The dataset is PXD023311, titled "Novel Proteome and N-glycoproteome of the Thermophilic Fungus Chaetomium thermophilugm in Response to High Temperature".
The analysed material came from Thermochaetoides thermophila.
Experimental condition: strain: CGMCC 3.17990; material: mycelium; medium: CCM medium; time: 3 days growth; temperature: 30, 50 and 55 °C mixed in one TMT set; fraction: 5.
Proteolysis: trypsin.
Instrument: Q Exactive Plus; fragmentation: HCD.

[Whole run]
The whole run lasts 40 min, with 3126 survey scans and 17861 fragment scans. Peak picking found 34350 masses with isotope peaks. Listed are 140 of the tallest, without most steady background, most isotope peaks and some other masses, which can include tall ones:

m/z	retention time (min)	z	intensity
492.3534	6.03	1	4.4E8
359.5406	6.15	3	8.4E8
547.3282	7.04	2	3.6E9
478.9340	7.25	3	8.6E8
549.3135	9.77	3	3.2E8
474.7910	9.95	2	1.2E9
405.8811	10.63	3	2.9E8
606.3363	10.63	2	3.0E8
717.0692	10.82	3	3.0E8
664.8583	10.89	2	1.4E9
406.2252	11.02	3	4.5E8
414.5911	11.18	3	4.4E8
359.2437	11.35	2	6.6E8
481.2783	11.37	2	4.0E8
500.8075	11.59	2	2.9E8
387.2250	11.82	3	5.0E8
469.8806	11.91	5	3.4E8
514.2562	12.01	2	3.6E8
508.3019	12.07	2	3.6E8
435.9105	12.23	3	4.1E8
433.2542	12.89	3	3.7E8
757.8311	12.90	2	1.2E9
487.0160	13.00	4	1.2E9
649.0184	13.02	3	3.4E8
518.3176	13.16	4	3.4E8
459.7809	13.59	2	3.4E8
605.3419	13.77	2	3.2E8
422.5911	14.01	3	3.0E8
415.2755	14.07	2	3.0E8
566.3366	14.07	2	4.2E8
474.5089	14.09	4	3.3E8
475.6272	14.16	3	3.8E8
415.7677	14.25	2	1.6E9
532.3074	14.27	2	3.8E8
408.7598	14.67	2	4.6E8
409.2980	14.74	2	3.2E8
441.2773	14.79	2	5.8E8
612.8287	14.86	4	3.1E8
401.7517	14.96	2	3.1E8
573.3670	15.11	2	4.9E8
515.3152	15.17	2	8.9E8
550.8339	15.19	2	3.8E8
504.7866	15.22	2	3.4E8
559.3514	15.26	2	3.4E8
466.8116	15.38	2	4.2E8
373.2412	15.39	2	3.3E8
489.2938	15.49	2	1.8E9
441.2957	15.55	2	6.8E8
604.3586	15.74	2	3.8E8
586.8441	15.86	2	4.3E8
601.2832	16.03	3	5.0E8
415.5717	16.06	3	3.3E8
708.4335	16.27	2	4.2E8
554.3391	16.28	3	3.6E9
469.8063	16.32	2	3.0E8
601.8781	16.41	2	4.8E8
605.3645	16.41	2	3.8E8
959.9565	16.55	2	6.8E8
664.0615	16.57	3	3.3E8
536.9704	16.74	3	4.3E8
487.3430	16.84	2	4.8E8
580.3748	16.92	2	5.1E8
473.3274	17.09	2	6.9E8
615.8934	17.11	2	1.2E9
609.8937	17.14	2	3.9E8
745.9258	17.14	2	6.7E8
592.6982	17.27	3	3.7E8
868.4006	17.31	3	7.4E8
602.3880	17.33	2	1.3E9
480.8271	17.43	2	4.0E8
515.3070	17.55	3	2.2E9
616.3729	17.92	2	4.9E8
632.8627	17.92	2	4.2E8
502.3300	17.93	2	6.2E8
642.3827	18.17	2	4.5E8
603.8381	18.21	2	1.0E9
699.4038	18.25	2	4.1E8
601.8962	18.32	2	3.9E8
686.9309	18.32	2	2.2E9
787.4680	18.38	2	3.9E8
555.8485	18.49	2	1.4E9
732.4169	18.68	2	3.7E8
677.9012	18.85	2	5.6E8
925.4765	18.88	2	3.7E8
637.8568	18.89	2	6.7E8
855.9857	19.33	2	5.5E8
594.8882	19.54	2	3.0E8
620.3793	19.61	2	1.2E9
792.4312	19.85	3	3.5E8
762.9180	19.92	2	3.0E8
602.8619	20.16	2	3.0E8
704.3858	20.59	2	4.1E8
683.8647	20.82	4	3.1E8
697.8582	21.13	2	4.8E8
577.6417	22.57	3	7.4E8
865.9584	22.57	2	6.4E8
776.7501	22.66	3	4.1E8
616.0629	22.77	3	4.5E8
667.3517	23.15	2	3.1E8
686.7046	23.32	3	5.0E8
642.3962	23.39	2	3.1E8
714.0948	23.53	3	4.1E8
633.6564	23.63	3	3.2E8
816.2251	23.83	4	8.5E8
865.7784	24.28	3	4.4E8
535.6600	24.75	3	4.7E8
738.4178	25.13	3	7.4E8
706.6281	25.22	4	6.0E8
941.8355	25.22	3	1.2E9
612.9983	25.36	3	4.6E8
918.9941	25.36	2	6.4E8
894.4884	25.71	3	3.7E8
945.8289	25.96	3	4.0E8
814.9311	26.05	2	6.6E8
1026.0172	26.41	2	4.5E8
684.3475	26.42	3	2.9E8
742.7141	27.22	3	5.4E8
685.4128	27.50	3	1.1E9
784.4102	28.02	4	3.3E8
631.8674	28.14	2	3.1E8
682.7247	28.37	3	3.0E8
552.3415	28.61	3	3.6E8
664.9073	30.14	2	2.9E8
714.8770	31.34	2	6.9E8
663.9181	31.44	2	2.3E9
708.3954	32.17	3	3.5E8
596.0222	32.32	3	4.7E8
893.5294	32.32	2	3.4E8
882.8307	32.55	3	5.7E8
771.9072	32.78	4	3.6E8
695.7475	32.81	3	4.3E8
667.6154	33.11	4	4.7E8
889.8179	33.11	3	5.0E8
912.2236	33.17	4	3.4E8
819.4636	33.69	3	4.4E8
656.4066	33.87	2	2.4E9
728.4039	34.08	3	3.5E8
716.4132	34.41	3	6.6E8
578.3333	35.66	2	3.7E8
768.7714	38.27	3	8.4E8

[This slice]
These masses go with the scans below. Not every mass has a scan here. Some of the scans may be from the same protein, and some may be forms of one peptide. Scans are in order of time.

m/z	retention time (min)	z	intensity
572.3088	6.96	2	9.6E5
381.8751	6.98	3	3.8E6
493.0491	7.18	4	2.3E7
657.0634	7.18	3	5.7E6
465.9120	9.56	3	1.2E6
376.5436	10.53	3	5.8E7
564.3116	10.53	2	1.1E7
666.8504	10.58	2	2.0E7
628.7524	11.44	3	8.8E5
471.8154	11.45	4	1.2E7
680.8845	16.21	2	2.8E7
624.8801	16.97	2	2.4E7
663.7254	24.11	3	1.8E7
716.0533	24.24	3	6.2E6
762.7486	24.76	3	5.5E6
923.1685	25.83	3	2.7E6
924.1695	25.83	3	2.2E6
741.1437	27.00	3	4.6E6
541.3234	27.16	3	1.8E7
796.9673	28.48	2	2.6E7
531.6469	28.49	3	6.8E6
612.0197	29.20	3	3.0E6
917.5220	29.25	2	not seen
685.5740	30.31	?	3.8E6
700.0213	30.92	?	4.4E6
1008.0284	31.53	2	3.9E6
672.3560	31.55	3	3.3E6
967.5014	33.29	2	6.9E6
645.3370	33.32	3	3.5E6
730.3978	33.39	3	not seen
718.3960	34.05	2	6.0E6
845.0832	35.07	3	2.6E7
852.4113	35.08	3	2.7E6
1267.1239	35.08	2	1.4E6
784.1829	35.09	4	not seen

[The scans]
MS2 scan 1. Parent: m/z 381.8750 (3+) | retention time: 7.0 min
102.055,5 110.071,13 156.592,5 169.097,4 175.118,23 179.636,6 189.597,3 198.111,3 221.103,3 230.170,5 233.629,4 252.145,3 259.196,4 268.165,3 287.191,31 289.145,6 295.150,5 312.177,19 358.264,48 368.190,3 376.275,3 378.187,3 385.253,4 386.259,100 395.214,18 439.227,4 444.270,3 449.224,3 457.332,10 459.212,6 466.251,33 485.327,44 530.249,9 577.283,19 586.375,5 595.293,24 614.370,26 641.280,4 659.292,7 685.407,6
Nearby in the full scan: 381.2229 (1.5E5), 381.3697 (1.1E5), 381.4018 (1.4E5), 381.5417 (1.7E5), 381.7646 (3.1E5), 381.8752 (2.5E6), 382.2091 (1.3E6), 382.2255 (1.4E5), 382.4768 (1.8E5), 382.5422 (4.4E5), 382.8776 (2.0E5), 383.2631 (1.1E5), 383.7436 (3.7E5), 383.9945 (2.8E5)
Fragment annotation:
ion	m/z
b2	386.259
a2	358.264
b3	485.327
y4-64	466.251
b1	287.191
b4	614.370
y5-64	595.293
y1	175.118
y2	312.177
y3-64	395.214
immonium H	110.071
a3	457.332
y4	530.249
y5	659.292
b5	685.407
y3	459.212
a4	586.375
cleaved tag	230.170
y2-17	295.150
immonium E	102.055
y2^2+	156.592
y5-18	641.280
a1	259.196
First choice: (tmt)-GVVEAM(ox)HR (confidence 0.99)
Protein: Prohibitin-like protein (CTHT_0041710, G0SAB8, Chaetomium thermophilum)

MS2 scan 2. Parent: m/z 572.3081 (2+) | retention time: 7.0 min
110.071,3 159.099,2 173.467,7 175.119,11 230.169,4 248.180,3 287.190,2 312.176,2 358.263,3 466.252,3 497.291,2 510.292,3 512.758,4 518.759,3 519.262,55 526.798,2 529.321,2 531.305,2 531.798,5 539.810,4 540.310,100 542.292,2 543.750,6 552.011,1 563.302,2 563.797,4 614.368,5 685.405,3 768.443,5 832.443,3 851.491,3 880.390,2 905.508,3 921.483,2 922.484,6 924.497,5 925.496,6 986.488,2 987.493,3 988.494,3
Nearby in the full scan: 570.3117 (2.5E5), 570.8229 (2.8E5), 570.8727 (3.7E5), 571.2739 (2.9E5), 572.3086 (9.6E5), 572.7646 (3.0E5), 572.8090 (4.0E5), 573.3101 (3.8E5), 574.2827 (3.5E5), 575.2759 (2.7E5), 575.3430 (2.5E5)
Same neutral mass as scan 1, at another charge and at about the same time. The peaks in common include scan 1's b1, b4, b5, y1 and y2.
Fragment annotation:
ion	m/z
prec-64^2+	540.310
y1	175.119
b4	614.368
b6-64	768.443
cleaved tag	230.169
prec-17^2+	563.797
y4-64	466.252
b5	685.405
immonium H	110.071
b6	832.443
a2	358.263
prec-18^2+	563.302
y2	312.176
b1	287.190
First choice: (tmt)-GVVEAM(ox)HR (confidence 0.90)
Protein: Prohibitin-like protein (CTHT_0041710, G0SAB8, Chaetomium thermophilum)

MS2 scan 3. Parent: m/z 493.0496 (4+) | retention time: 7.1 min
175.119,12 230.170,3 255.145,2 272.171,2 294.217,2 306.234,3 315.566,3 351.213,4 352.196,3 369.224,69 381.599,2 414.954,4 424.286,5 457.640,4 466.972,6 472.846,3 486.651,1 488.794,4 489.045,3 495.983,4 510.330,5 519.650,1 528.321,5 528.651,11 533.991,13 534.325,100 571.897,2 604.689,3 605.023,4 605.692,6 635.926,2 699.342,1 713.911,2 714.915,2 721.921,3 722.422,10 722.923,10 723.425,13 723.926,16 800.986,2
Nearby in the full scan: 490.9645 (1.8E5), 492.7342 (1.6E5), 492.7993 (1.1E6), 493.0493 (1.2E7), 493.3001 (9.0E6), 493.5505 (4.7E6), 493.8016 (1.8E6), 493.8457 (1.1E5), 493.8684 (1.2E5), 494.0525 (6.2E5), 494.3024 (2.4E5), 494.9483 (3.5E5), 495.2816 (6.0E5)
Fragment annotation:
ion	m/z
b8^3+	534.325
y3	369.224
y1	175.119
b6^3+	466.972
b5^3+	424.286
prec-17^4+	488.794
y3-18	351.213
b7^3+	495.983
prec-17^4+ isotope	489.045
y3-17	352.196
b2^2+	472.846
cleaved tag	230.170
b2^3+	315.566
b5^2+	635.926
b4^3+	381.599
b8^2+	800.986
y2	272.171
y2-17	255.145
b4^2+	571.897
b1^2+	294.217
y6	699.342
First choice: (tmt)-K(tmt)K(tmt)PTQQSDPPR (confidence 0.99)
Protein: Methionine aminopeptidase 2 (CTHT_0063100, G0SEA9, Chaetomium thermophilum)

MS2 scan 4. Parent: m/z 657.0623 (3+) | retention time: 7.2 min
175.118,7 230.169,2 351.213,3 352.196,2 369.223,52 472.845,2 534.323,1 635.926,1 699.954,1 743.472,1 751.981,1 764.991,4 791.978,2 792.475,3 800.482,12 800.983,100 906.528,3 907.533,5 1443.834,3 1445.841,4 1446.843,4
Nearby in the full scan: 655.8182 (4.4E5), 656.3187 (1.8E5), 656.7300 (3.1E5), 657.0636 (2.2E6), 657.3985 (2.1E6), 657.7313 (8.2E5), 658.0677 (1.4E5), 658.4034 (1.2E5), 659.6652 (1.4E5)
Same neutral mass as scan 3, at another charge and at about the same time. Recurring here: scan 3's b2^2+, b5^2+, b8^2+, y1 and y3.
Fragment annotation:
ion	m/z
b8^2+	800.983
y3	369.223
y1	175.118
y3-18	351.213
b8-17^2+	792.475
b2^2+	472.845
y3-17	352.196
b8-18^2+	791.978
cleaved tag	230.169
b6^2+	699.954
b7^2+	743.472
b5^2+	635.926
First choice: (tmt)-K(tmt)K(tmt)PTQQSDPPR (confidence 0.99)
Protein: Methionine aminopeptidase 2 (CTHT_0063100, G0SEA9, Chaetomium thermophilum)

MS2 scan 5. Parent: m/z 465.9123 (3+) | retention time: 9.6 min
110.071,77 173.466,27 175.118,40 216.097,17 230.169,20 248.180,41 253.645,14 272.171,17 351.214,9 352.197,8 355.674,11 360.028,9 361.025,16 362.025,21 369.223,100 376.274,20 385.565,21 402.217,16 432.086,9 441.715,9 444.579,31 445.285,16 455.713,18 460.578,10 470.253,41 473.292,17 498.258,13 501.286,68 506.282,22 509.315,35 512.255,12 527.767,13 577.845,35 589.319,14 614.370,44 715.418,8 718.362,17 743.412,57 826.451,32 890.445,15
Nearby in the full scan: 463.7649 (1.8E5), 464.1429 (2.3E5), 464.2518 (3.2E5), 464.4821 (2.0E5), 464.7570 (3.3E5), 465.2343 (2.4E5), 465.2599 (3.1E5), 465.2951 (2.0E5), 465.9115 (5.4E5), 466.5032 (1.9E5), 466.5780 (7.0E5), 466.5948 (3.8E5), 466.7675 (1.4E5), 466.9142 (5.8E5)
Fragment annotation:
ion	m/z
y3	369.223
immonium H	110.071
b3	501.286
b5	743.412
b4	614.370
y1	175.118
b6-64	826.451
prec-64^3+	444.579
y4	506.282
cleaved tag	230.169
a3	473.292
y2	272.171
y6-64	718.362
b2	402.217
b6	890.445
y5-64	589.319
y4^2+	253.645
y3-18	351.214
y3-17	352.197
a5	715.418
First choice: (tmt)-DGVIEM(ox)HPPR (confidence 0.99)
Protein: Uncharacterized protein (CTHT_0060140, G0SEY5, Chaetomium thermophilum)

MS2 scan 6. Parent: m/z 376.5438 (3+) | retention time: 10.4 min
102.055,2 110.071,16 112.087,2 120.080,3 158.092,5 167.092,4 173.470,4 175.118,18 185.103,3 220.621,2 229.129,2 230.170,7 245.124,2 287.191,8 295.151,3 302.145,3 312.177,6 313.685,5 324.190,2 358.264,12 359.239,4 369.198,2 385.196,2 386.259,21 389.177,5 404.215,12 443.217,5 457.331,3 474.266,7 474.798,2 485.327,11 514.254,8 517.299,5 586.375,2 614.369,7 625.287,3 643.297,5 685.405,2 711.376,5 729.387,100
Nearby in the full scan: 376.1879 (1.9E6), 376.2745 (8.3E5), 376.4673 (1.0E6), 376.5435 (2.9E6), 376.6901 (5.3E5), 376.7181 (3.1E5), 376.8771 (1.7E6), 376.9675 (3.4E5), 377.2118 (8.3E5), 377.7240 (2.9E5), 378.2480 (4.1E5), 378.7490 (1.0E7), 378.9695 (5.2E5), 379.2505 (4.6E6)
Relative to scan 2, the neutral mass is about 15.99 Da lighter. Shared peaks include scan 2's b1, b4, b5, y1 and y2.
Fragment annotation:
ion	m/z
b2	386.259
y1	175.118
immonium H	110.071
a2	358.264
b3	485.327
b1	287.191
y4	514.254
cleaved tag	230.170
b4	614.369
y2	312.177
y5	643.297
y1-17	158.092
y3	443.217
a3	457.331
y5-18	625.287
y2-17	295.151
immonium R-17	112.087
b5	685.405
a4	586.375
immonium E	102.055
First choice: (tmt)-GVVEAMHR (confidence 0.99)
Protein: Prohibitin-like protein (CTHT_0041710, G0SAB8, Chaetomium thermophilum)

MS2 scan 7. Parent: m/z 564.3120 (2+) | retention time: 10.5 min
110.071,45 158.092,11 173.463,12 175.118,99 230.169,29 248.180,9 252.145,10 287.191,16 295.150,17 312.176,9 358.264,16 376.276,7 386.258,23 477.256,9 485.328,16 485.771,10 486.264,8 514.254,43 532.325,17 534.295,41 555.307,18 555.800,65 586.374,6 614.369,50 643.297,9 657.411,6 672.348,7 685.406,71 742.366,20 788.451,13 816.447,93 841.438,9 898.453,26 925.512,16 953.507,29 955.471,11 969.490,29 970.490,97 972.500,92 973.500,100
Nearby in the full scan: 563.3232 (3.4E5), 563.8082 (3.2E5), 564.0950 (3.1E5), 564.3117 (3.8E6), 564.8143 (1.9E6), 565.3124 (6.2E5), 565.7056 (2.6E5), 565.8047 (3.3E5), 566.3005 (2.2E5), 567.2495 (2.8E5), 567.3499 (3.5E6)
Same neutral mass as scan 6, at another charge and at about the same time. Shared peaks include that scan's b2, b3, b4, b5, y1, y2, y4 and y5.
Fragment annotation:
ion	m/z
y1	175.118
b6	816.447
b5	685.406
prec-17^2+	555.800
b4	614.369
immonium H	110.071
y4	514.254
cleaved tag	230.169
b7	953.507
b2	386.258
y6	742.366
prec-18^2+	555.307
y2-17	295.150
b3	485.328
b1	287.191
a2	358.264
a7	925.512
a6	788.451
y1-17	158.092
y5	643.297
y7	841.438
y2	312.176
b7^2+	477.256
a5	657.411
a4	586.374
First choice: (tmt)-GVVEAMHR (confidence 0.99)
Protein: Prohibitin-like protein (CTHT_0041710, G0SAB8, Chaetomium thermophilum)

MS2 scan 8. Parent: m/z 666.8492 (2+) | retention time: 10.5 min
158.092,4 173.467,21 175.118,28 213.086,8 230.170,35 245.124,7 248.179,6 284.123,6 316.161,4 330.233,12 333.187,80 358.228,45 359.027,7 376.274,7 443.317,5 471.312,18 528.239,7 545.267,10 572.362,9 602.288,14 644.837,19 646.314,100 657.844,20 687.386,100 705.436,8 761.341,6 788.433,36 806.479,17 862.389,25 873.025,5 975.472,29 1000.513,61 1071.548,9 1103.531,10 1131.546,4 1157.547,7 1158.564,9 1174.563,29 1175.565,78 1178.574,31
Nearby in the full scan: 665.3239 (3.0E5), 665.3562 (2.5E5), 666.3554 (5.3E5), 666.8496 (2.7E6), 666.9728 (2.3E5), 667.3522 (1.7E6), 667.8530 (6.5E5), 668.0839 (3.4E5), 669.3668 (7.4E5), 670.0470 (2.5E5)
Fragment annotation:
ion	m/z
b4	687.386
y6	646.314
y3	333.187
b7	1000.513
b1	358.228
b5	788.433
cleaved tag	230.170
y9	975.472
y1	175.118
y8	862.389
prec-18^2+	657.844
b2	471.312
a1	330.233
y5	545.267
b8	1071.548
b3	572.362
internal PD	213.086
y2-17	245.124
y5-17	528.239
y7	761.341
internal PDA	284.123
a2	443.317
y1-17	158.092
y3-17	316.161
First choice: (tmt)-QITDTPDASR (confidence 0.99)
Protein: non-specific serine/threonine protein kinase (CTHT_0007940, G0RZX2, Chaetomium thermophilum)

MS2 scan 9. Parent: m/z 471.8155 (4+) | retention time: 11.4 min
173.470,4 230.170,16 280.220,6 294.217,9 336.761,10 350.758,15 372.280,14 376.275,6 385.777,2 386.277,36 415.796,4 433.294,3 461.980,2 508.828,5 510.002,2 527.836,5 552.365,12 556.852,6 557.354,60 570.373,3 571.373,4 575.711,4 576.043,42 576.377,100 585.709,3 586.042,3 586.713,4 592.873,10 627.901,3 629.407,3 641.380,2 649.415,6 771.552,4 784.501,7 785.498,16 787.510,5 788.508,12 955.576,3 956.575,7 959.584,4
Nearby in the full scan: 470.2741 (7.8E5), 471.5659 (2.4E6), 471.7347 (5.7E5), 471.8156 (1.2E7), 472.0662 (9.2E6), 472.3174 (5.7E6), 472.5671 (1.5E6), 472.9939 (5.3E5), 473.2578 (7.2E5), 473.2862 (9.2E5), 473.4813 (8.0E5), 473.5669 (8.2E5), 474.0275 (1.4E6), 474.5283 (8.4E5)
Fragment annotation:
ion	m/z
y6^2+	557.354
b3^2+	386.277
cleaved tag	230.170
b2^2+	350.758
y7^2+	592.873
b1^2+	294.217
y8^2+	649.415
y1	376.275
y5^2+	508.828
b6^2+	527.836
y3^2+	415.796
b3	771.552
internal PGEK(tmt)	641.380
First choice: (tmt)-K(tmt)LAPGEK(tmt)PK(tmt) (confidence 0.99)
Protein: Putative mitochondrial carnitine protein (CTHT_0035320, G0S6R4, Chaetomium thermophilum)

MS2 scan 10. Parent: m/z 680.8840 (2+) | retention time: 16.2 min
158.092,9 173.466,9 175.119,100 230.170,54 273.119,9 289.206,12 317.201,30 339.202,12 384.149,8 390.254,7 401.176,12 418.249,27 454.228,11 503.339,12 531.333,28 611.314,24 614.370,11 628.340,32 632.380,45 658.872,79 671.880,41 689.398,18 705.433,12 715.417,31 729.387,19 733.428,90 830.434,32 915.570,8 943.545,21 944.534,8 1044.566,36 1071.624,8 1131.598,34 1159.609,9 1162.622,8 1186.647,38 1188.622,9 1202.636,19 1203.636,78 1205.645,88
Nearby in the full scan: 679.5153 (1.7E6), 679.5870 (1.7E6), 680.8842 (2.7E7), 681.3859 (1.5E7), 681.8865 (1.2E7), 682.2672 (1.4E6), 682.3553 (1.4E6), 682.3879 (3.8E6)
Fragment annotation:
ion	m/z
y1	175.119
b5	733.428
cleaved tag	230.170
b4	632.380
prec-18^2+	671.880
b9	1186.647
y9	1044.566
y7	830.434
y5	628.340
b5-18	715.417
b1	317.201
b3	531.333
b2	418.249
y5-17	611.314
y6	729.387
a1	289.206
y3-17	401.176
a3	503.339
a5	705.433
internal PLQ	339.202
b4-18	614.370
internal PLQD	454.228
y2-17	273.119
y1-17	158.092
b8	1071.624
a2	390.254
First choice: (tmt)-STLTTPLQDR (confidence 0.99)
Protein: G domain-containing protein (CTHT_0071850, G0SFR6, Chaetomium thermophilum)

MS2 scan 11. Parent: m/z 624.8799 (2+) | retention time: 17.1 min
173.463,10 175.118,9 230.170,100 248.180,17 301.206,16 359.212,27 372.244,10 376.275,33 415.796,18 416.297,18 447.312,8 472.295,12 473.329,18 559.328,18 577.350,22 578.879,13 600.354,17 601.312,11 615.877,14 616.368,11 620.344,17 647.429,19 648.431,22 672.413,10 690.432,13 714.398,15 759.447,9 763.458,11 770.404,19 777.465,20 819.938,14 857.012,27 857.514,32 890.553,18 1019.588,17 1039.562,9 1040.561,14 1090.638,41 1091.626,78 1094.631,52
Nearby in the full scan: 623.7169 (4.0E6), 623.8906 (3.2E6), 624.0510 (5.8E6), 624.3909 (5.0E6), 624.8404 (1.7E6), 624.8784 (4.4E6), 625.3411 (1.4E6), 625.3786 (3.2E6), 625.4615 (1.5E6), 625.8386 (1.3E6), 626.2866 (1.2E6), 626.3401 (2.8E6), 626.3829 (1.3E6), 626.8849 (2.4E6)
Fragment annotation:
ion	m/z
cleaved tag	230.170
y1	376.275
b1	359.212
y3	577.350
y5	777.465
y6	890.553
b3	559.328
prec-18^2+	615.877
y4	690.432
b2	472.295
prec-17^2+	616.368
b4	672.413
b5	759.447
First choice: (tmt)-ELSISNK(tmt) (confidence 0.99)
Protein: Glutamine synthetase (CTHT_0010780, G0S0P7, Chaetomium thermophilum)

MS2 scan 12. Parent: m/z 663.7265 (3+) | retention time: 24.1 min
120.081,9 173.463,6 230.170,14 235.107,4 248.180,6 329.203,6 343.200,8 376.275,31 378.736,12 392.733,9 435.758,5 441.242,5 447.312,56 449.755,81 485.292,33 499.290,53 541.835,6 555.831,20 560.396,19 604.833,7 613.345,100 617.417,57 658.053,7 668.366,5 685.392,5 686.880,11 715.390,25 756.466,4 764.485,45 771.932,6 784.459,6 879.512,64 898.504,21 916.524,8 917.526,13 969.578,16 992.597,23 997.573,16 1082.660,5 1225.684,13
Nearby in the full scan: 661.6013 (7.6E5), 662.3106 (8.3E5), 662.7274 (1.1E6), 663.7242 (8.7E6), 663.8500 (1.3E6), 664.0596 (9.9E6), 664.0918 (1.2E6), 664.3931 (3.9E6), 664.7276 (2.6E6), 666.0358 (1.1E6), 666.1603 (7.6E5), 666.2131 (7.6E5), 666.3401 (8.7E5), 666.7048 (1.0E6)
Fragment annotation:
ion	m/z
b9^2+	613.345
b6^2+	449.755
y6	879.512
y4	617.417
y2	447.312
b7^2+	499.290
y5	764.485
y1	376.275
b11^2+	715.390
y7	992.597
b6	898.504
b8^2+	555.831
y3	560.396
b7	997.573
a7	969.578
cleaved tag	230.170
b9	1225.684
b10^2+	686.880
b5^2+	392.733
immonium F	120.081
b4^2+	343.200
b9-17^2+	604.833
prec-17^3+	658.053
b5	784.459
b12^2+	771.932
b4-17	668.366
b6-17^2+	441.242
b4	685.392
a5	756.466
First choice: (tmt)-RGNQVNVIDFGLAK(tmt) (confidence 0.99)
Protein: non-specific serine/threonine protein kinase (CTHT_0007940, G0RZX2, Chaetomium thermophilum)

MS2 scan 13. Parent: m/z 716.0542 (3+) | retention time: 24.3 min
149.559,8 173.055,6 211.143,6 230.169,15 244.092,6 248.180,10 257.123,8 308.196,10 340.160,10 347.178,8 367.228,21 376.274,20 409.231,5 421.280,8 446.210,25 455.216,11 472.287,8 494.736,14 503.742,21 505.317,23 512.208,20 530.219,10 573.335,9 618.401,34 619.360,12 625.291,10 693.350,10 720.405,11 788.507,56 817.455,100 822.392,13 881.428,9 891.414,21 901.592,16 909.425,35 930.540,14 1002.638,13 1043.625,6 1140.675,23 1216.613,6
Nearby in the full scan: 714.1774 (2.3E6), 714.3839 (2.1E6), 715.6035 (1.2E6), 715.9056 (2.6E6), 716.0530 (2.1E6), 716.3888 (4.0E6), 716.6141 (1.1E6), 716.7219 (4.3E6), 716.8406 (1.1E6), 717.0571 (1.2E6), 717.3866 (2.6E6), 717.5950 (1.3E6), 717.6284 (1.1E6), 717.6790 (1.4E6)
Fragment annotation:
ion	m/z
y7	817.455
b6	909.425
b6-18^2+	446.210
y10	1140.675
b1	367.228
b6-18	891.414
b7^2+	503.742
cleaved tag	230.169
y8	930.540
b7-18^2+	494.736
b5	822.392
b6^2+	455.216
y6	720.405
b4	693.350
internal PPL	308.196
y5	573.335
a6	881.428
b4^2+	347.178
y4	472.287
internal PPLL	421.280
y9	1043.625
b9	1216.613
internal PL	211.143
y7^2+	409.231
First choice: (tmt)-HPNDESPPLLPFTPTVR (confidence 0.99)
Protein: Fe2OG dioxygenase domain-containing protein (CTHT_0047190, G0S9U3, Chaetomium thermophilum)

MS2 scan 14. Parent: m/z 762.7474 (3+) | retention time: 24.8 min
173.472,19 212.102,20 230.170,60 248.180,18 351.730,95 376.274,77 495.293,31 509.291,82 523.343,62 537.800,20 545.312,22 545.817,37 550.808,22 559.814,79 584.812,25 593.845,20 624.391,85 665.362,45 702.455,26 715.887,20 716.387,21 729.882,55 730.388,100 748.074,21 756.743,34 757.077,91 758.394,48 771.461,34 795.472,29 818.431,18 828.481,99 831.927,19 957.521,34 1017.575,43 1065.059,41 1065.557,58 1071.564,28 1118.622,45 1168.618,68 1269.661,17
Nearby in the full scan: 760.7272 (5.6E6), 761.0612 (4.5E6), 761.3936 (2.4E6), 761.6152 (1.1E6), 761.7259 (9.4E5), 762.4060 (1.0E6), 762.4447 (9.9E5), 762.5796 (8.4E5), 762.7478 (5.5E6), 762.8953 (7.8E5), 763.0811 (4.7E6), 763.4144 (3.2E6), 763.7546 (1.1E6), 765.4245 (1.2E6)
Fragment annotation:
ion	m/z
y5	828.481
b2^2+	351.730
prec-17^3+	757.077
y3	624.391
b4^2+	509.291
b5^2+	559.814
y1	376.274
y8	1168.618
y2	523.343
cleaved tag	230.170
b8^2+	729.882
b9^2+	758.394
b5	1118.622
b7^2+	665.362
b4	1017.575
y4	771.461
y6	957.521
prec-18^3+	756.743
y7	1071.564
b2	702.455
y8^2+	584.812
b5-18^2+	550.808
internal PN	212.102
b10^2+	831.927
y9	1269.661
First choice: (tmt)-K(tmt)DWETPNEGFTFK(tmt) (confidence 0.99)
Protein: LYR family protein (CTHT_0012300, G0S145, Chaetomium thermophilum)

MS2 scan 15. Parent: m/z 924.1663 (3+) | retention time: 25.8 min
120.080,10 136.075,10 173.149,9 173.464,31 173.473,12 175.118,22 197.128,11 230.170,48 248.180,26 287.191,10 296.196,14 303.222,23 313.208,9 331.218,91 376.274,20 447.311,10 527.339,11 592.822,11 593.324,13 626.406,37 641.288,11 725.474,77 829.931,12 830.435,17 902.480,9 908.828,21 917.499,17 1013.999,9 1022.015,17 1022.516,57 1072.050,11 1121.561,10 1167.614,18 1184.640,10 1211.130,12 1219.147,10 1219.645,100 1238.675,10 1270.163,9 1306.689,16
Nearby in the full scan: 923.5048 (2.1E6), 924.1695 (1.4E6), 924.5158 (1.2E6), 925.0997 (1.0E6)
Fragment annotation:
ion	m/z
y23^2+ isotope	1219.645
b1	331.218
b5	725.474
y19^2+ isotope	1022.516
cleaved tag	230.170
b4	626.406
a1	303.222
y1	175.118
y10-17	1167.614
y19^2+	1022.015
y15^2+ isotope	830.435
prec-17^3+	917.499
internal PVV	296.196
y10^2+ isotope	593.324
y15^2+	829.931
b3	527.339
internal PV	197.128
y10^2+	592.822
immonium F	120.080
y10	1184.640
y23^2+	1219.147
y2-18	313.208
First choice: (tmt)-TPVVVPGTEGAQFAPEVQATIDRR isolated at M+3 (confidence 0.65) / (tmt)-TPVVVPGTEGAQ(deam)FAPEVQATIDRR isolated at M+2 (confidence 0.25)
Protein: Fe2OG dioxygenase domain-containing protein (CTHT_0047190, G0S9U3, Chaetomium thermophilum)

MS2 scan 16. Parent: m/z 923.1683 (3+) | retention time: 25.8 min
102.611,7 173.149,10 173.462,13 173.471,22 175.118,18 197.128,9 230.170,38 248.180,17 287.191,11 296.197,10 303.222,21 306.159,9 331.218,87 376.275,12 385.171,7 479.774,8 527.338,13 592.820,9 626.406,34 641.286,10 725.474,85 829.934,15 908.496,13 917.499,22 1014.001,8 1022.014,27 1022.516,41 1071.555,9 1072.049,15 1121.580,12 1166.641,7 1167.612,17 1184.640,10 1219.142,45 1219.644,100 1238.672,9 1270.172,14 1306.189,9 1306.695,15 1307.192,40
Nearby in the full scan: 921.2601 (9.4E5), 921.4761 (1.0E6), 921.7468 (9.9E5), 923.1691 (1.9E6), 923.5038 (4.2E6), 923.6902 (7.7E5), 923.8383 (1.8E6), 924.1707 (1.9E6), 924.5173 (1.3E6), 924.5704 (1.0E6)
Fragment annotation:
ion	m/z
y23^2+ isotope	1219.644
b1	331.218
b5	725.474
y23^2+	1219.142
y19^2+ isotope	1022.516
cleaved tag	230.170
b4	626.406
y19^2+	1022.014
prec-17^3+	917.499
a1	303.222
y1	175.118
y10-17	1167.612
y15^2+	829.934
y20^2+ isotope	1072.049
b3	527.338
y10	1184.640
internal PVV	296.197
y10^2+	592.820
internal PV	197.128
y20^2+	1071.555
y8^2+	479.774
internal PGTE	385.171
First choice: (tmt)-TPVVVPGTEGAQFAPEVQATIDRR (confidence 0.90)
Protein: Fe2OG dioxygenase domain-containing protein (CTHT_0047190, G0S9U3, Chaetomium thermophilum)

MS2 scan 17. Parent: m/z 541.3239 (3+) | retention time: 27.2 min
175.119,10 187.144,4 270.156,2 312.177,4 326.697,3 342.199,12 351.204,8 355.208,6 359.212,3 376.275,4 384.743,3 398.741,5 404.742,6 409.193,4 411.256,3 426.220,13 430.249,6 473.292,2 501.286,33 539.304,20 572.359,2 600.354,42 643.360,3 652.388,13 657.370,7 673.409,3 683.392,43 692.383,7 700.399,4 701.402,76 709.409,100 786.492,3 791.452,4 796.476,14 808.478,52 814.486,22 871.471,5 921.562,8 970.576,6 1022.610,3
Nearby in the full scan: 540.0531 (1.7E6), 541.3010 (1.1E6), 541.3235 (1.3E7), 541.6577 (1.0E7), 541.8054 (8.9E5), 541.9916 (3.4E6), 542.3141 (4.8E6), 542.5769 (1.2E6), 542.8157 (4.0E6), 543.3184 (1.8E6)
Fragment annotation:
ion	m/z
y6	709.409
b5	701.402
y7	808.478
b5-18	683.392
b4	600.354
b3	501.286
b6	814.486
y4	539.304
b6-18	796.476
y3	426.220
y5	652.388
y1	175.119
y8	921.562
y6-17	692.383
y7^2+	404.742
b8	970.576
y6^2+	355.208
b2	430.249
y2	312.177
y3-17	409.193
y7-17	791.452
y9	1022.610
b1	359.212
y5^2+	326.697
a6	786.492
a5	673.409
a4	572.359
y4^2+	270.156
a3	473.292
First choice: (tmt)-EAAVTIVGLINHR (confidence 0.99)
Protein: Putative ADP-ribosylation factor-binding protein (CTHT_0017470, G0S2J7, Chaetomium thermophilum)

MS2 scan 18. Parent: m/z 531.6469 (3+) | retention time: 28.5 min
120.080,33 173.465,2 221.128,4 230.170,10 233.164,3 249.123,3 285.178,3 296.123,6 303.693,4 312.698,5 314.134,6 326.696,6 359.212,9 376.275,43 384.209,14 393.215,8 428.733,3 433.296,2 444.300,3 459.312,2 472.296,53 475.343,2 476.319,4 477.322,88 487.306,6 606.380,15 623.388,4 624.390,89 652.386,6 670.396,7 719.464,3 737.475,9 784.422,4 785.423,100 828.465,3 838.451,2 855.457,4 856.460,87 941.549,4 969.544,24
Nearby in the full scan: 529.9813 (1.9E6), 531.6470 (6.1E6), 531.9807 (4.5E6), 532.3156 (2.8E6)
Fragment annotation:
ion	m/z
b5	785.423
y3	624.390
y2	477.322
b6	856.460
b2	472.296
y1	376.275
immonium F	120.080
b7	969.544
y3-18	606.380
cleaved tag	230.170
b1	359.212
y4	737.475
b4	670.396
internal PTD	314.134
internal PTD-18	296.123
b4-18	652.386
y3^2+	312.698
a7	941.549
y3-18^2+	303.693
internal FT-28	221.128
a6	828.465
a2	444.300
y4-18	719.464
internal FT	249.123
y2-18	459.312
b6-18	838.451
First choice: (tmt)-ELPTDALFTK(tmt) (confidence 0.99)
Protein: Uncharacterized protein (CTHT_0060140, G0SEY5, Chaetomium thermophilum)

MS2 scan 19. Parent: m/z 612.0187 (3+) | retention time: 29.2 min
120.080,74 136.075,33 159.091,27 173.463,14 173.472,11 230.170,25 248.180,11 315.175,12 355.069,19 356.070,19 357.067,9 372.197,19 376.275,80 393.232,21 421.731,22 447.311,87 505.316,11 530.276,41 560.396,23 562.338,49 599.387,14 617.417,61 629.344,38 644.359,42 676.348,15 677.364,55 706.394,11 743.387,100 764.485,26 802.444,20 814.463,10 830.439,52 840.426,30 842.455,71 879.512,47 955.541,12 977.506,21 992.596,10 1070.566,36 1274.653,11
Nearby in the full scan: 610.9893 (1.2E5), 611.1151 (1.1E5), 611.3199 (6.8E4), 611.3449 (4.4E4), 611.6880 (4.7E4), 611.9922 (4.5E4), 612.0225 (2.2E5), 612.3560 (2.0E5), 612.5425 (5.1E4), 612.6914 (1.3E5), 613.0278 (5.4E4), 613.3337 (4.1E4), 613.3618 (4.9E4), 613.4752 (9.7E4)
Relative to scan 12, the neutral mass is about 155.12 Da lighter. The peaks in common include that scan's y1, y2, y3, y4, y5, y6 and y7. Moved by the same mass: that scan's b4 to 530.276 (b3 here), b5 to 629.344 (b4 here), b6 to 743.387 (b5 here), b7 to 842.455 (b6 here), b9 to 1070.566 (b8 here).
Fragment annotation:
ion	m/z
b5	743.387
y2	447.311
y1	376.275
immonium F	120.080
b6	842.455
y4	617.417
y6	879.512
b3	530.276
b4	629.344
b8	1070.566
y5	764.485
cleaved tag	230.170
y3	560.396
b7	955.541
b10	1274.653
y7	992.596
a6	814.463
First choice: (tmt)-GN(deam)QVNVIDFGLAK(tmt) (confidence 0.80) / (tmt)-GNQ(deam)VNVIDFGLAK(tmt) (confidence 0.20)
Protein: non-specific serine/threonine protein kinase (CTHT_0007940, G0RZX2, Chaetomium thermophilum)

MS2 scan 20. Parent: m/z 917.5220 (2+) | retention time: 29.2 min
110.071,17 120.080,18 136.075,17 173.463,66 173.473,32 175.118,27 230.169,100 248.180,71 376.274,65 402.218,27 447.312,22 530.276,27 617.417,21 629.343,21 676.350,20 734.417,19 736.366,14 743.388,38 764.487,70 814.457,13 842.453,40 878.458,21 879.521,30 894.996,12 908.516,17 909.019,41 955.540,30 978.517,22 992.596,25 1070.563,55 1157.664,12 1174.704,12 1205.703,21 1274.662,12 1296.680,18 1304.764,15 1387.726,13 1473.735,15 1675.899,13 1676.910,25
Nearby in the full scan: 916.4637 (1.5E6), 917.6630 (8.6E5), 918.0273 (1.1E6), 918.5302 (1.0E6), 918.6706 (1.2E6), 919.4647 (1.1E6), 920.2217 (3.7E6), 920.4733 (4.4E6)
Compared with scan 12, this peptide measures about 155.13 Da lighter. Recurring here: that scan's y1, y2, y4, y5, y6 and y7. Shifted by that mass: scan 12's b4 to 530.276 (b3 here), b5 to 629.343 (b4 here), b6 to 743.388 (b5 here), b7 to 842.453 (b6 here), b9 to 1070.563 (b8 here).
Fragment annotation:
ion	m/z
cleaved tag	230.169
y5	764.487
y1	376.274
b8	1070.563
prec-17^2+	909.019
b6	842.453
b5	743.388
b7	955.540
y6	879.521
b2	402.218
b3	530.276
y7	992.596
y2	447.312
y4	617.417
b4	629.343
y9	1205.703
immonium F	120.080
prec-18^2+	908.516
y10	1304.764
b11	1387.726
a6	814.457
b10	1274.662
First choice: (tmt)-GN(deam)QVNVIDFGLAK(tmt) (confidence 0.95)
Protein: non-specific serine/threonine protein kinase (CTHT_0007940, G0RZX2, Chaetomium thermophilum)

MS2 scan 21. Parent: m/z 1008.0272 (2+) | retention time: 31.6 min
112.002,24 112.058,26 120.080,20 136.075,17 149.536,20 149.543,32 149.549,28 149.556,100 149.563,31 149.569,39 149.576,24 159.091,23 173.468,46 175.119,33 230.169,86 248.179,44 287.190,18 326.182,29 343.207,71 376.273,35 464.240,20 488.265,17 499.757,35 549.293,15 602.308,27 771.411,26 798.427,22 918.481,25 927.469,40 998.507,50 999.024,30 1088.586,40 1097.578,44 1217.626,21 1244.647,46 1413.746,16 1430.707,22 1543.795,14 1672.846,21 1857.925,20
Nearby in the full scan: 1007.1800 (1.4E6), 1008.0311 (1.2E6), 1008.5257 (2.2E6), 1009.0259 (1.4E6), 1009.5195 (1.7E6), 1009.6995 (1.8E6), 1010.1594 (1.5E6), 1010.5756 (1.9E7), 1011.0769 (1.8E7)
Fragment annotation:
ion	m/z
cleaved tag	230.169
y3	343.207
b10	998.507
b12	1244.647
b11	1097.578
y9	1088.586
b9	927.469
y1	175.119
prec-18^2+	999.024
y3-17	326.182
b6	602.308
y6	771.411
y7	918.481
immonium W	159.091
b8	798.427
b15	1672.846
y10	1217.626
immonium F	120.080
b1	287.190
b4	488.265
y12	1413.746
b14	1543.795
First choice: (tmt)-GSGGGGPVEAVFWIEPAR (confidence 0.99)
Protein: Pyridoxamine 5'-phosphate oxidase Alr4036 family FMN-binding domain-containing protein (CTHT_0030110, G0S3P3, Chaetomium thermophilum)

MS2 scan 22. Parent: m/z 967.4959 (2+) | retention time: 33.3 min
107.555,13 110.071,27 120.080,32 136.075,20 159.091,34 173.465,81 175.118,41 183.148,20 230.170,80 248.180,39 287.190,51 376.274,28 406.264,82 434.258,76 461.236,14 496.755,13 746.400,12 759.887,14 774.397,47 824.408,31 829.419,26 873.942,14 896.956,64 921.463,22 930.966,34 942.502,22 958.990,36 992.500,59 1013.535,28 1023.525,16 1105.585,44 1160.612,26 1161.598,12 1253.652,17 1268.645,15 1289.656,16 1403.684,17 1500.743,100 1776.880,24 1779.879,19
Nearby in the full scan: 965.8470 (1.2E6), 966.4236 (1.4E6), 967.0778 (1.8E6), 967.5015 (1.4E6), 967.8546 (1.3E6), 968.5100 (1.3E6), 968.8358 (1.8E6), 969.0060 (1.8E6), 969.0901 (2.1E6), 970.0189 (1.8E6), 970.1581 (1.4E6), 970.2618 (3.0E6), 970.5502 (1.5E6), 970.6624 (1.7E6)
Fragment annotation:
ion	m/z
y12	1500.743
a2	406.264
cleaved tag	230.170
b2	434.258
b7	992.500
b1	287.190
b5	774.397
b8	1105.585
y1	175.118
prec-17^2+	958.990
immonium F	120.080
y13^2+	824.408
y8	1013.535
y9	1160.612
y6	829.419
y7	942.502
b6	921.463
immonium Y	136.075
y11	1403.684
y10	1289.656
b9	1268.645
internal EFAI	461.236
a5	746.400
First choice: (tmt)-GFPNEFAIYLNYTR (confidence 0.90)
Protein: non-specific serine/threonine protein kinase (CTHT_0007940, G0RZX2, Chaetomium thermophilum)

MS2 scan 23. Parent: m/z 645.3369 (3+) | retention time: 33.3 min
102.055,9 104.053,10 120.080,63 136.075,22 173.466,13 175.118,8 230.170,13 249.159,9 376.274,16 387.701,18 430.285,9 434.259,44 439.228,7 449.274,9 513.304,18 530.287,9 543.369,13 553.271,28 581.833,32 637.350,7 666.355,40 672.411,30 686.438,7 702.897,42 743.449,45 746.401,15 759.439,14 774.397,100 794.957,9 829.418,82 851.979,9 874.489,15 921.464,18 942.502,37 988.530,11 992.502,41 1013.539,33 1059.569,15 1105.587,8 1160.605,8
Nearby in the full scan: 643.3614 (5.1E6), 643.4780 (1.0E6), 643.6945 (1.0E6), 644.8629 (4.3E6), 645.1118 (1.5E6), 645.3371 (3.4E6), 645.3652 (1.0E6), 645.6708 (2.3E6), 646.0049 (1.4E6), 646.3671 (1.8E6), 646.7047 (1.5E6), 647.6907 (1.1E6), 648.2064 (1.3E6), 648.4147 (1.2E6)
The same neutral mass as scan 22, at another charge and at about the same time. The peaks in common include that scan's b6, b7, b8, y1, y6, y7, y8 and y9.
Fragment annotation:
ion	m/z
b5	774.397
y6	829.418
immonium F	120.080
b2	434.259
b7	992.502
y5	666.355
y7	942.502
y8	1013.539
y4	553.271
immonium Y	136.075
b3-18	513.304
b6	921.464
a5	746.401
cleaved tag	230.170
immonium E	102.055
y1	175.118
y9	1160.605
b8	1105.587
y3	439.228
First choice: (tmt)-GFPNEFAIYLNYTR (confidence 0.99)
Protein: non-specific serine/threonine protein kinase (CTHT_0007940, G0RZX2, Chaetomium thermophilum)

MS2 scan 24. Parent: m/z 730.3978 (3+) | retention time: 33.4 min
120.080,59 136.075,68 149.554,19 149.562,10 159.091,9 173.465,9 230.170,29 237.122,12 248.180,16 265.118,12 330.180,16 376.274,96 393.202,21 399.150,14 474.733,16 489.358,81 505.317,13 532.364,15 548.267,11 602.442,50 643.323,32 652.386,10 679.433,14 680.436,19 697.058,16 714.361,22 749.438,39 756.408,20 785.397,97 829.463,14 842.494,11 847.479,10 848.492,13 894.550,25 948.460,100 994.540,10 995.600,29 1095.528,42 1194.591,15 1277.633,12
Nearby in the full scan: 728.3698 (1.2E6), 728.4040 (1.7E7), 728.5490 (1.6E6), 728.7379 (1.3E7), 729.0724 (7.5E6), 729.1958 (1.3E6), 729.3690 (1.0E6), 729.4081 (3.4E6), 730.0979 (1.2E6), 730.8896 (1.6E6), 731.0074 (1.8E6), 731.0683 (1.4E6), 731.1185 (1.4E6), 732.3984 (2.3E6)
Fragment annotation:
ion	m/z
b8	948.460
b7	785.397
y1	376.274
y2	489.358
immonium Y	136.075
immonium F	120.080
y3	602.442
b9	1095.528
b5	643.323
cleaved tag	230.170
y6	995.600
y5	894.550
b6	714.361
b10	1194.591
internal TY-28	237.122
b11-18	1277.633
internal TY	265.118
First choice: (tmt)-DGPGSAAYFVTYEIIK(tmt) (confidence 0.99)
Protein: Putative mitochondrial carnitine protein (CTHT_0035320, G0S6R4, Chaetomium thermophilum)

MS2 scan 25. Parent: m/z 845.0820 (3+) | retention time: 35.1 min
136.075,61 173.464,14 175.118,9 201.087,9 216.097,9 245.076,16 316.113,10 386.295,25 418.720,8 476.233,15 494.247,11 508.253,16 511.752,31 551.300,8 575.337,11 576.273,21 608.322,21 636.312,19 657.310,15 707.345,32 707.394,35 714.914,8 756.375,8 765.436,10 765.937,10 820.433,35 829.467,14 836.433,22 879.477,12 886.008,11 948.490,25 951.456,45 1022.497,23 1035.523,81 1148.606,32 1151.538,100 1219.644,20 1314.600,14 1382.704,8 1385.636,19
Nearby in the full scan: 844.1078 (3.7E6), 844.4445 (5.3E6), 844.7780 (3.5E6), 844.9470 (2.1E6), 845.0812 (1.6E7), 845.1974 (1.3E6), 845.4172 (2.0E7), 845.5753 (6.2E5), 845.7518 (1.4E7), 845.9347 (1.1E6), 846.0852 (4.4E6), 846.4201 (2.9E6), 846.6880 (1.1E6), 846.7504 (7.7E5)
Fragment annotation:
ion	m/z
b9	1151.538
y9	1035.523
immonium Y	136.075
b7	951.456
b5	707.394
y7	820.433
y10	1148.606
y6	707.345
y8	948.490
b8	1022.497
b6	836.433
b4	608.322
y11	1219.644
y5	636.312
b11	1385.636
internal ED	245.076
y4	508.253
b10	1314.600
internal EDA	316.113
internal AE	201.087
y1	175.118
internal SQ	216.097
b3	551.300
y12	1382.704
y13^2+	756.375
First choice: (tmt)-ASYGVEDAEYAISQLAQTTMR (confidence 0.99)
Protein: Prohibitin-like protein (CTHT_0041710, G0SAB8, Chaetomium thermophilum)

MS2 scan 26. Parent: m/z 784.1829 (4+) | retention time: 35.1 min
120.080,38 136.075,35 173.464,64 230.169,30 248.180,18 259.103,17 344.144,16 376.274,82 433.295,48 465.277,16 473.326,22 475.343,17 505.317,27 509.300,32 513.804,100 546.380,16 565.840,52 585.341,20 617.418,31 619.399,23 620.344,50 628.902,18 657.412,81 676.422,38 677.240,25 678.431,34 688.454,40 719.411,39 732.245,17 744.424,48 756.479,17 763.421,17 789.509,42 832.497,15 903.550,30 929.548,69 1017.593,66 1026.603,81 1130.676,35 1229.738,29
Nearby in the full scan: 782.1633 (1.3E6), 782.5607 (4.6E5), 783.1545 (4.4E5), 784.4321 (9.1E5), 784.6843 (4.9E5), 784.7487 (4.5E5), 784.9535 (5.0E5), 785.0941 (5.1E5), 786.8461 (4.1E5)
Fragment annotation:
ion	m/z
y7^2+	513.804
y1	376.274
y7	1026.603
y6	929.548
b7	1017.593
y3	620.344
b5	789.509
y4	719.411
b4	676.422
immonium Y	136.075
b8	1130.676
b6	903.550
cleaved tag	230.169
b9	1229.738
y2	505.317
b3	619.399
internal SNG	259.103
internal VED	344.144
y6^2+	465.277
y5	832.497
First choice: (tmt)-YLLGLNNLVSNGIVEDYPPLVDEK(tmt) isolated at M+1 (confidence 0.90) / (tmt)-YLLGLNNLVSN(deam)GIVEDYPPLVDEK(tmt) (confidence 0.10)
Protein: Methionine aminopeptidase 2 (CTHT_0063100, G0SEA9, Chaetomium thermophilum)

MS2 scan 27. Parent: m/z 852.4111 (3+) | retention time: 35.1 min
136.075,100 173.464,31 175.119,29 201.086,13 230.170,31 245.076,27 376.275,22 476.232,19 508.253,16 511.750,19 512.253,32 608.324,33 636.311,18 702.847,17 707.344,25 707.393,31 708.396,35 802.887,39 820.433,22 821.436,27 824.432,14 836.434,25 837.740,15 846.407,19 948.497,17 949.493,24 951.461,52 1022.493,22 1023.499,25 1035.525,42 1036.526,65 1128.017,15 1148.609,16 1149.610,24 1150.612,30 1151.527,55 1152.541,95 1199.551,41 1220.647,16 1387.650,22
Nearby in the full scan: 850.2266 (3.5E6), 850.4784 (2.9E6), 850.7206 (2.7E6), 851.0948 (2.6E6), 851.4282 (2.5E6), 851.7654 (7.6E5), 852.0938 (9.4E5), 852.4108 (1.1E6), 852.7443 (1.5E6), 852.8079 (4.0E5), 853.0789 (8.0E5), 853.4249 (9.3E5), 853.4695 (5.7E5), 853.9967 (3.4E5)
Fragment annotation: no assignments
First choice: unidentified

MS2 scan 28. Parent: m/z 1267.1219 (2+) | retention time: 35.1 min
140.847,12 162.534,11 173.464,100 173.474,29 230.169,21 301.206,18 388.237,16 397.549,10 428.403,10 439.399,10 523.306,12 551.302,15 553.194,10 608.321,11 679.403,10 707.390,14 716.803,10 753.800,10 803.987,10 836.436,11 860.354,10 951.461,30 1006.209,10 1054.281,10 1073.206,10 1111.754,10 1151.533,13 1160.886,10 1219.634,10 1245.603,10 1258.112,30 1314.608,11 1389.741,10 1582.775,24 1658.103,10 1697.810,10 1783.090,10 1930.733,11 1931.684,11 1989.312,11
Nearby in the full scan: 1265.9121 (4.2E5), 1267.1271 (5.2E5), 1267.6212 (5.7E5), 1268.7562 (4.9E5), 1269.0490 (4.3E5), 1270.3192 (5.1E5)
Same neutral mass as scan 25, at another charge and at about the same time. Recurring here: scan 25's b3, b4, b5, b6, b7, b9, b10 and y11.
Fragment annotation:
ion	m/z
b7	951.461
prec-18^2+	1258.112
y14	1582.775
cleaved tag	230.169
b1	301.206
b2	388.237
b3	551.302
b5	707.390
b9	1151.533
a3	523.306
b10	1314.608
b4	608.321
b6	836.436
y15	1697.810
y11	1219.634
First choice: (tmt)-ASYGVEDAEYAISQLAQTTMR (confidence 0.90)
Protein: Prohibitin-like protein (CTHT_0041710, G0SAB8, Chaetomium thermophilum)

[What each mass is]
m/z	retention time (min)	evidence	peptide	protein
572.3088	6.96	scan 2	(tmt)-GVVEAM(ox)HR	Prohibitin-like protein (G0SAB8)
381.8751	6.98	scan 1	(tmt)-GVVEAM(ox)HR	Prohibitin-like protein (G0SAB8)
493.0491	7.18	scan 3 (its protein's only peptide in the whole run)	(tmt)-K(tmt)K(tmt)PTQQSDPPR	Methionine aminopeptidase 2 (G0SEA9) (rests on one peptide)
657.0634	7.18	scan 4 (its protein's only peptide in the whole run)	(tmt)-K(tmt)K(tmt)PTQQSDPPR	Methionine aminopeptidase 2 (G0SEA9) (rests on one peptide)
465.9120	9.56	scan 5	(tmt)-DGVIEM(ox)HPPR	Uncharacterized protein (G0SEY5)
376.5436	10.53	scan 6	(tmt)-GVVEAMHR	Prohibitin-like protein (G0SAB8)
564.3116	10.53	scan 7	(tmt)-GVVEAMHR	Prohibitin-like protein (G0SAB8)
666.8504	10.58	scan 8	(tmt)-QITDTPDASR	non-specific serine/threonine protein kinase (G0RZX2)
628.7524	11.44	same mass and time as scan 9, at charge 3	(tmt)-K(tmt)LAPGEK(tmt)PK(tmt)	Putative mitochondrial carnitine protein (G0S6R4)
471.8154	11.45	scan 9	(tmt)-K(tmt)LAPGEK(tmt)PK(tmt)	Putative mitochondrial carnitine protein (G0S6R4)
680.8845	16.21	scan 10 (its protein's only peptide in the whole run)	(tmt)-STLTTPLQDR	G domain-containing protein (G0SFR6) (rests on one peptide)
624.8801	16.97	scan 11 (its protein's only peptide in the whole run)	(tmt)-ELSISNK(tmt)	Glutamine synthetase (G0S0P7) (rests on one peptide)
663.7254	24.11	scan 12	(tmt)-RGNQVNVIDFGLAK(tmt)	non-specific serine/threonine protein kinase (G0RZX2)
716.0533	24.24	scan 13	(tmt)-HPNDESPPLLPFTPTVR	Fe2OG dioxygenase domain-containing protein (G0S9U3)
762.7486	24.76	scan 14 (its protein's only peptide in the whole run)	(tmt)-K(tmt)DWETPNEGFTFK(tmt)	LYR family protein (G0S145) (rests on one peptide)
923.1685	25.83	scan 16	(tmt)-TPVVVPGTEGAQFAPEVQATIDRR	Fe2OG dioxygenase domain-containing protein (G0S9U3)
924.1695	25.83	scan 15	(tmt)-TPVVVPGTEGAQFAPEVQATIDRR isolated at M+3 (uncertain)	Fe2OG dioxygenase domain-containing protein (G0S9U3)
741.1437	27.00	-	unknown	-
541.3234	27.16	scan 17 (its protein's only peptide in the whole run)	(tmt)-EAAVTIVGLINHR	Putative ADP-ribosylation factor-binding protein (G0S2J7) (rests on one peptide)
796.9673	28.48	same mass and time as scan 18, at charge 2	(tmt)-ELPTDALFTK(tmt)	Uncharacterized protein (G0SEY5)
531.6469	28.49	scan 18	(tmt)-ELPTDALFTK(tmt)	Uncharacterized protein (G0SEY5)
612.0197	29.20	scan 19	(tmt)-GN(deam)QVNVIDFGLAK(tmt) (site uncertain)	non-specific serine/threonine protein kinase (G0RZX2)
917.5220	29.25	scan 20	(tmt)-GN(deam)QVNVIDFGLAK(tmt)	non-specific serine/threonine protein kinase (G0RZX2)
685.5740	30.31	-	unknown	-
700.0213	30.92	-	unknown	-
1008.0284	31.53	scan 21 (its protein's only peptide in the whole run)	(tmt)-GSGGGGPVEAVFWIEPAR	Pyridoxamine 5'-phosphate oxidase Alr4036 family FMN-binding domain-containing protein (G0S3P3) (rests on one peptide)
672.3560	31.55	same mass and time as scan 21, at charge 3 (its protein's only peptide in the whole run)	(tmt)-GSGGGGPVEAVFWIEPAR	Pyridoxamine 5'-phosphate oxidase Alr4036 family FMN-binding domain-containing protein (G0S3P3) (rests on one peptide)
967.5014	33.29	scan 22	(tmt)-GFPNEFAIYLNYTR	non-specific serine/threonine protein kinase (G0RZX2)
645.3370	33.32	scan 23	(tmt)-GFPNEFAIYLNYTR	non-specific serine/threonine protein kinase (G0RZX2)
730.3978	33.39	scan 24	(tmt)-DGPGSAAYFVTYEIIK(tmt)	Putative mitochondrial carnitine protein (G0S6R4)
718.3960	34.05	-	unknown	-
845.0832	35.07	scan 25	(tmt)-ASYGVEDAEYAISQLAQTTMR	Prohibitin-like protein (G0SAB8)
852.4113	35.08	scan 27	unknown	-
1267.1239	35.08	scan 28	(tmt)-ASYGVEDAEYAISQLAQTTMR	Prohibitin-like protein (G0SAB8)
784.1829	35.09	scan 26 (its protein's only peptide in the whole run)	(tmt)-YLLGLNNLVSNGIVEDYPPLVDEK(tmt) isolated at M+1	Methionine aminopeptidase 2 (G0SEA9) (rests on one peptide)

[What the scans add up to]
- Scans 1, 2, 6, 7, 25 and 28: 2 peptides of Prohibitin-like protein (CTHT_0041710, G0SAB8, Chaetomium thermophilum). These scans cover residues 167-187 and 237-244 of its 421 residues.
- Scans 3, 4 and 26: 2 peptides of Methionine aminopeptidase 2 (CTHT_0063100, G0SEA9, Chaetomium thermophilum). These scans cover residues 72-82 and 394-417 of its 444 residues.
- Scans 5 and 18: 2 peptides of Uncharacterized protein (CTHT_0060140, G0SEY5, Chaetomium thermophilum). These scans cover residues 19-28 and 183-192 of its 235 residues.
- Scans 8, 12, 19, 20, 22 and 23: 4 peptides of non-specific serine/threonine protein kinase (CTHT_0007940, G0RZX2, Chaetomium thermophilum). These scans cover residues 152-165, 254-267 and 351-360 of its 389 residues.
- Scans 9 and 24: 2 peptides of Putative mitochondrial carnitine protein (CTHT_0035320, G0S6R4, Chaetomium thermophilum). These scans cover residues 163-171 and 202-217 of its 323 residues.
- Scans 13, 15 and 16: 2 peptides of Fe2OG dioxygenase domain-containing protein (CTHT_0047190, G0S9U3, Chaetomium thermophilum). These scans cover residues 137-160 and 627-643 of its 1061 residues.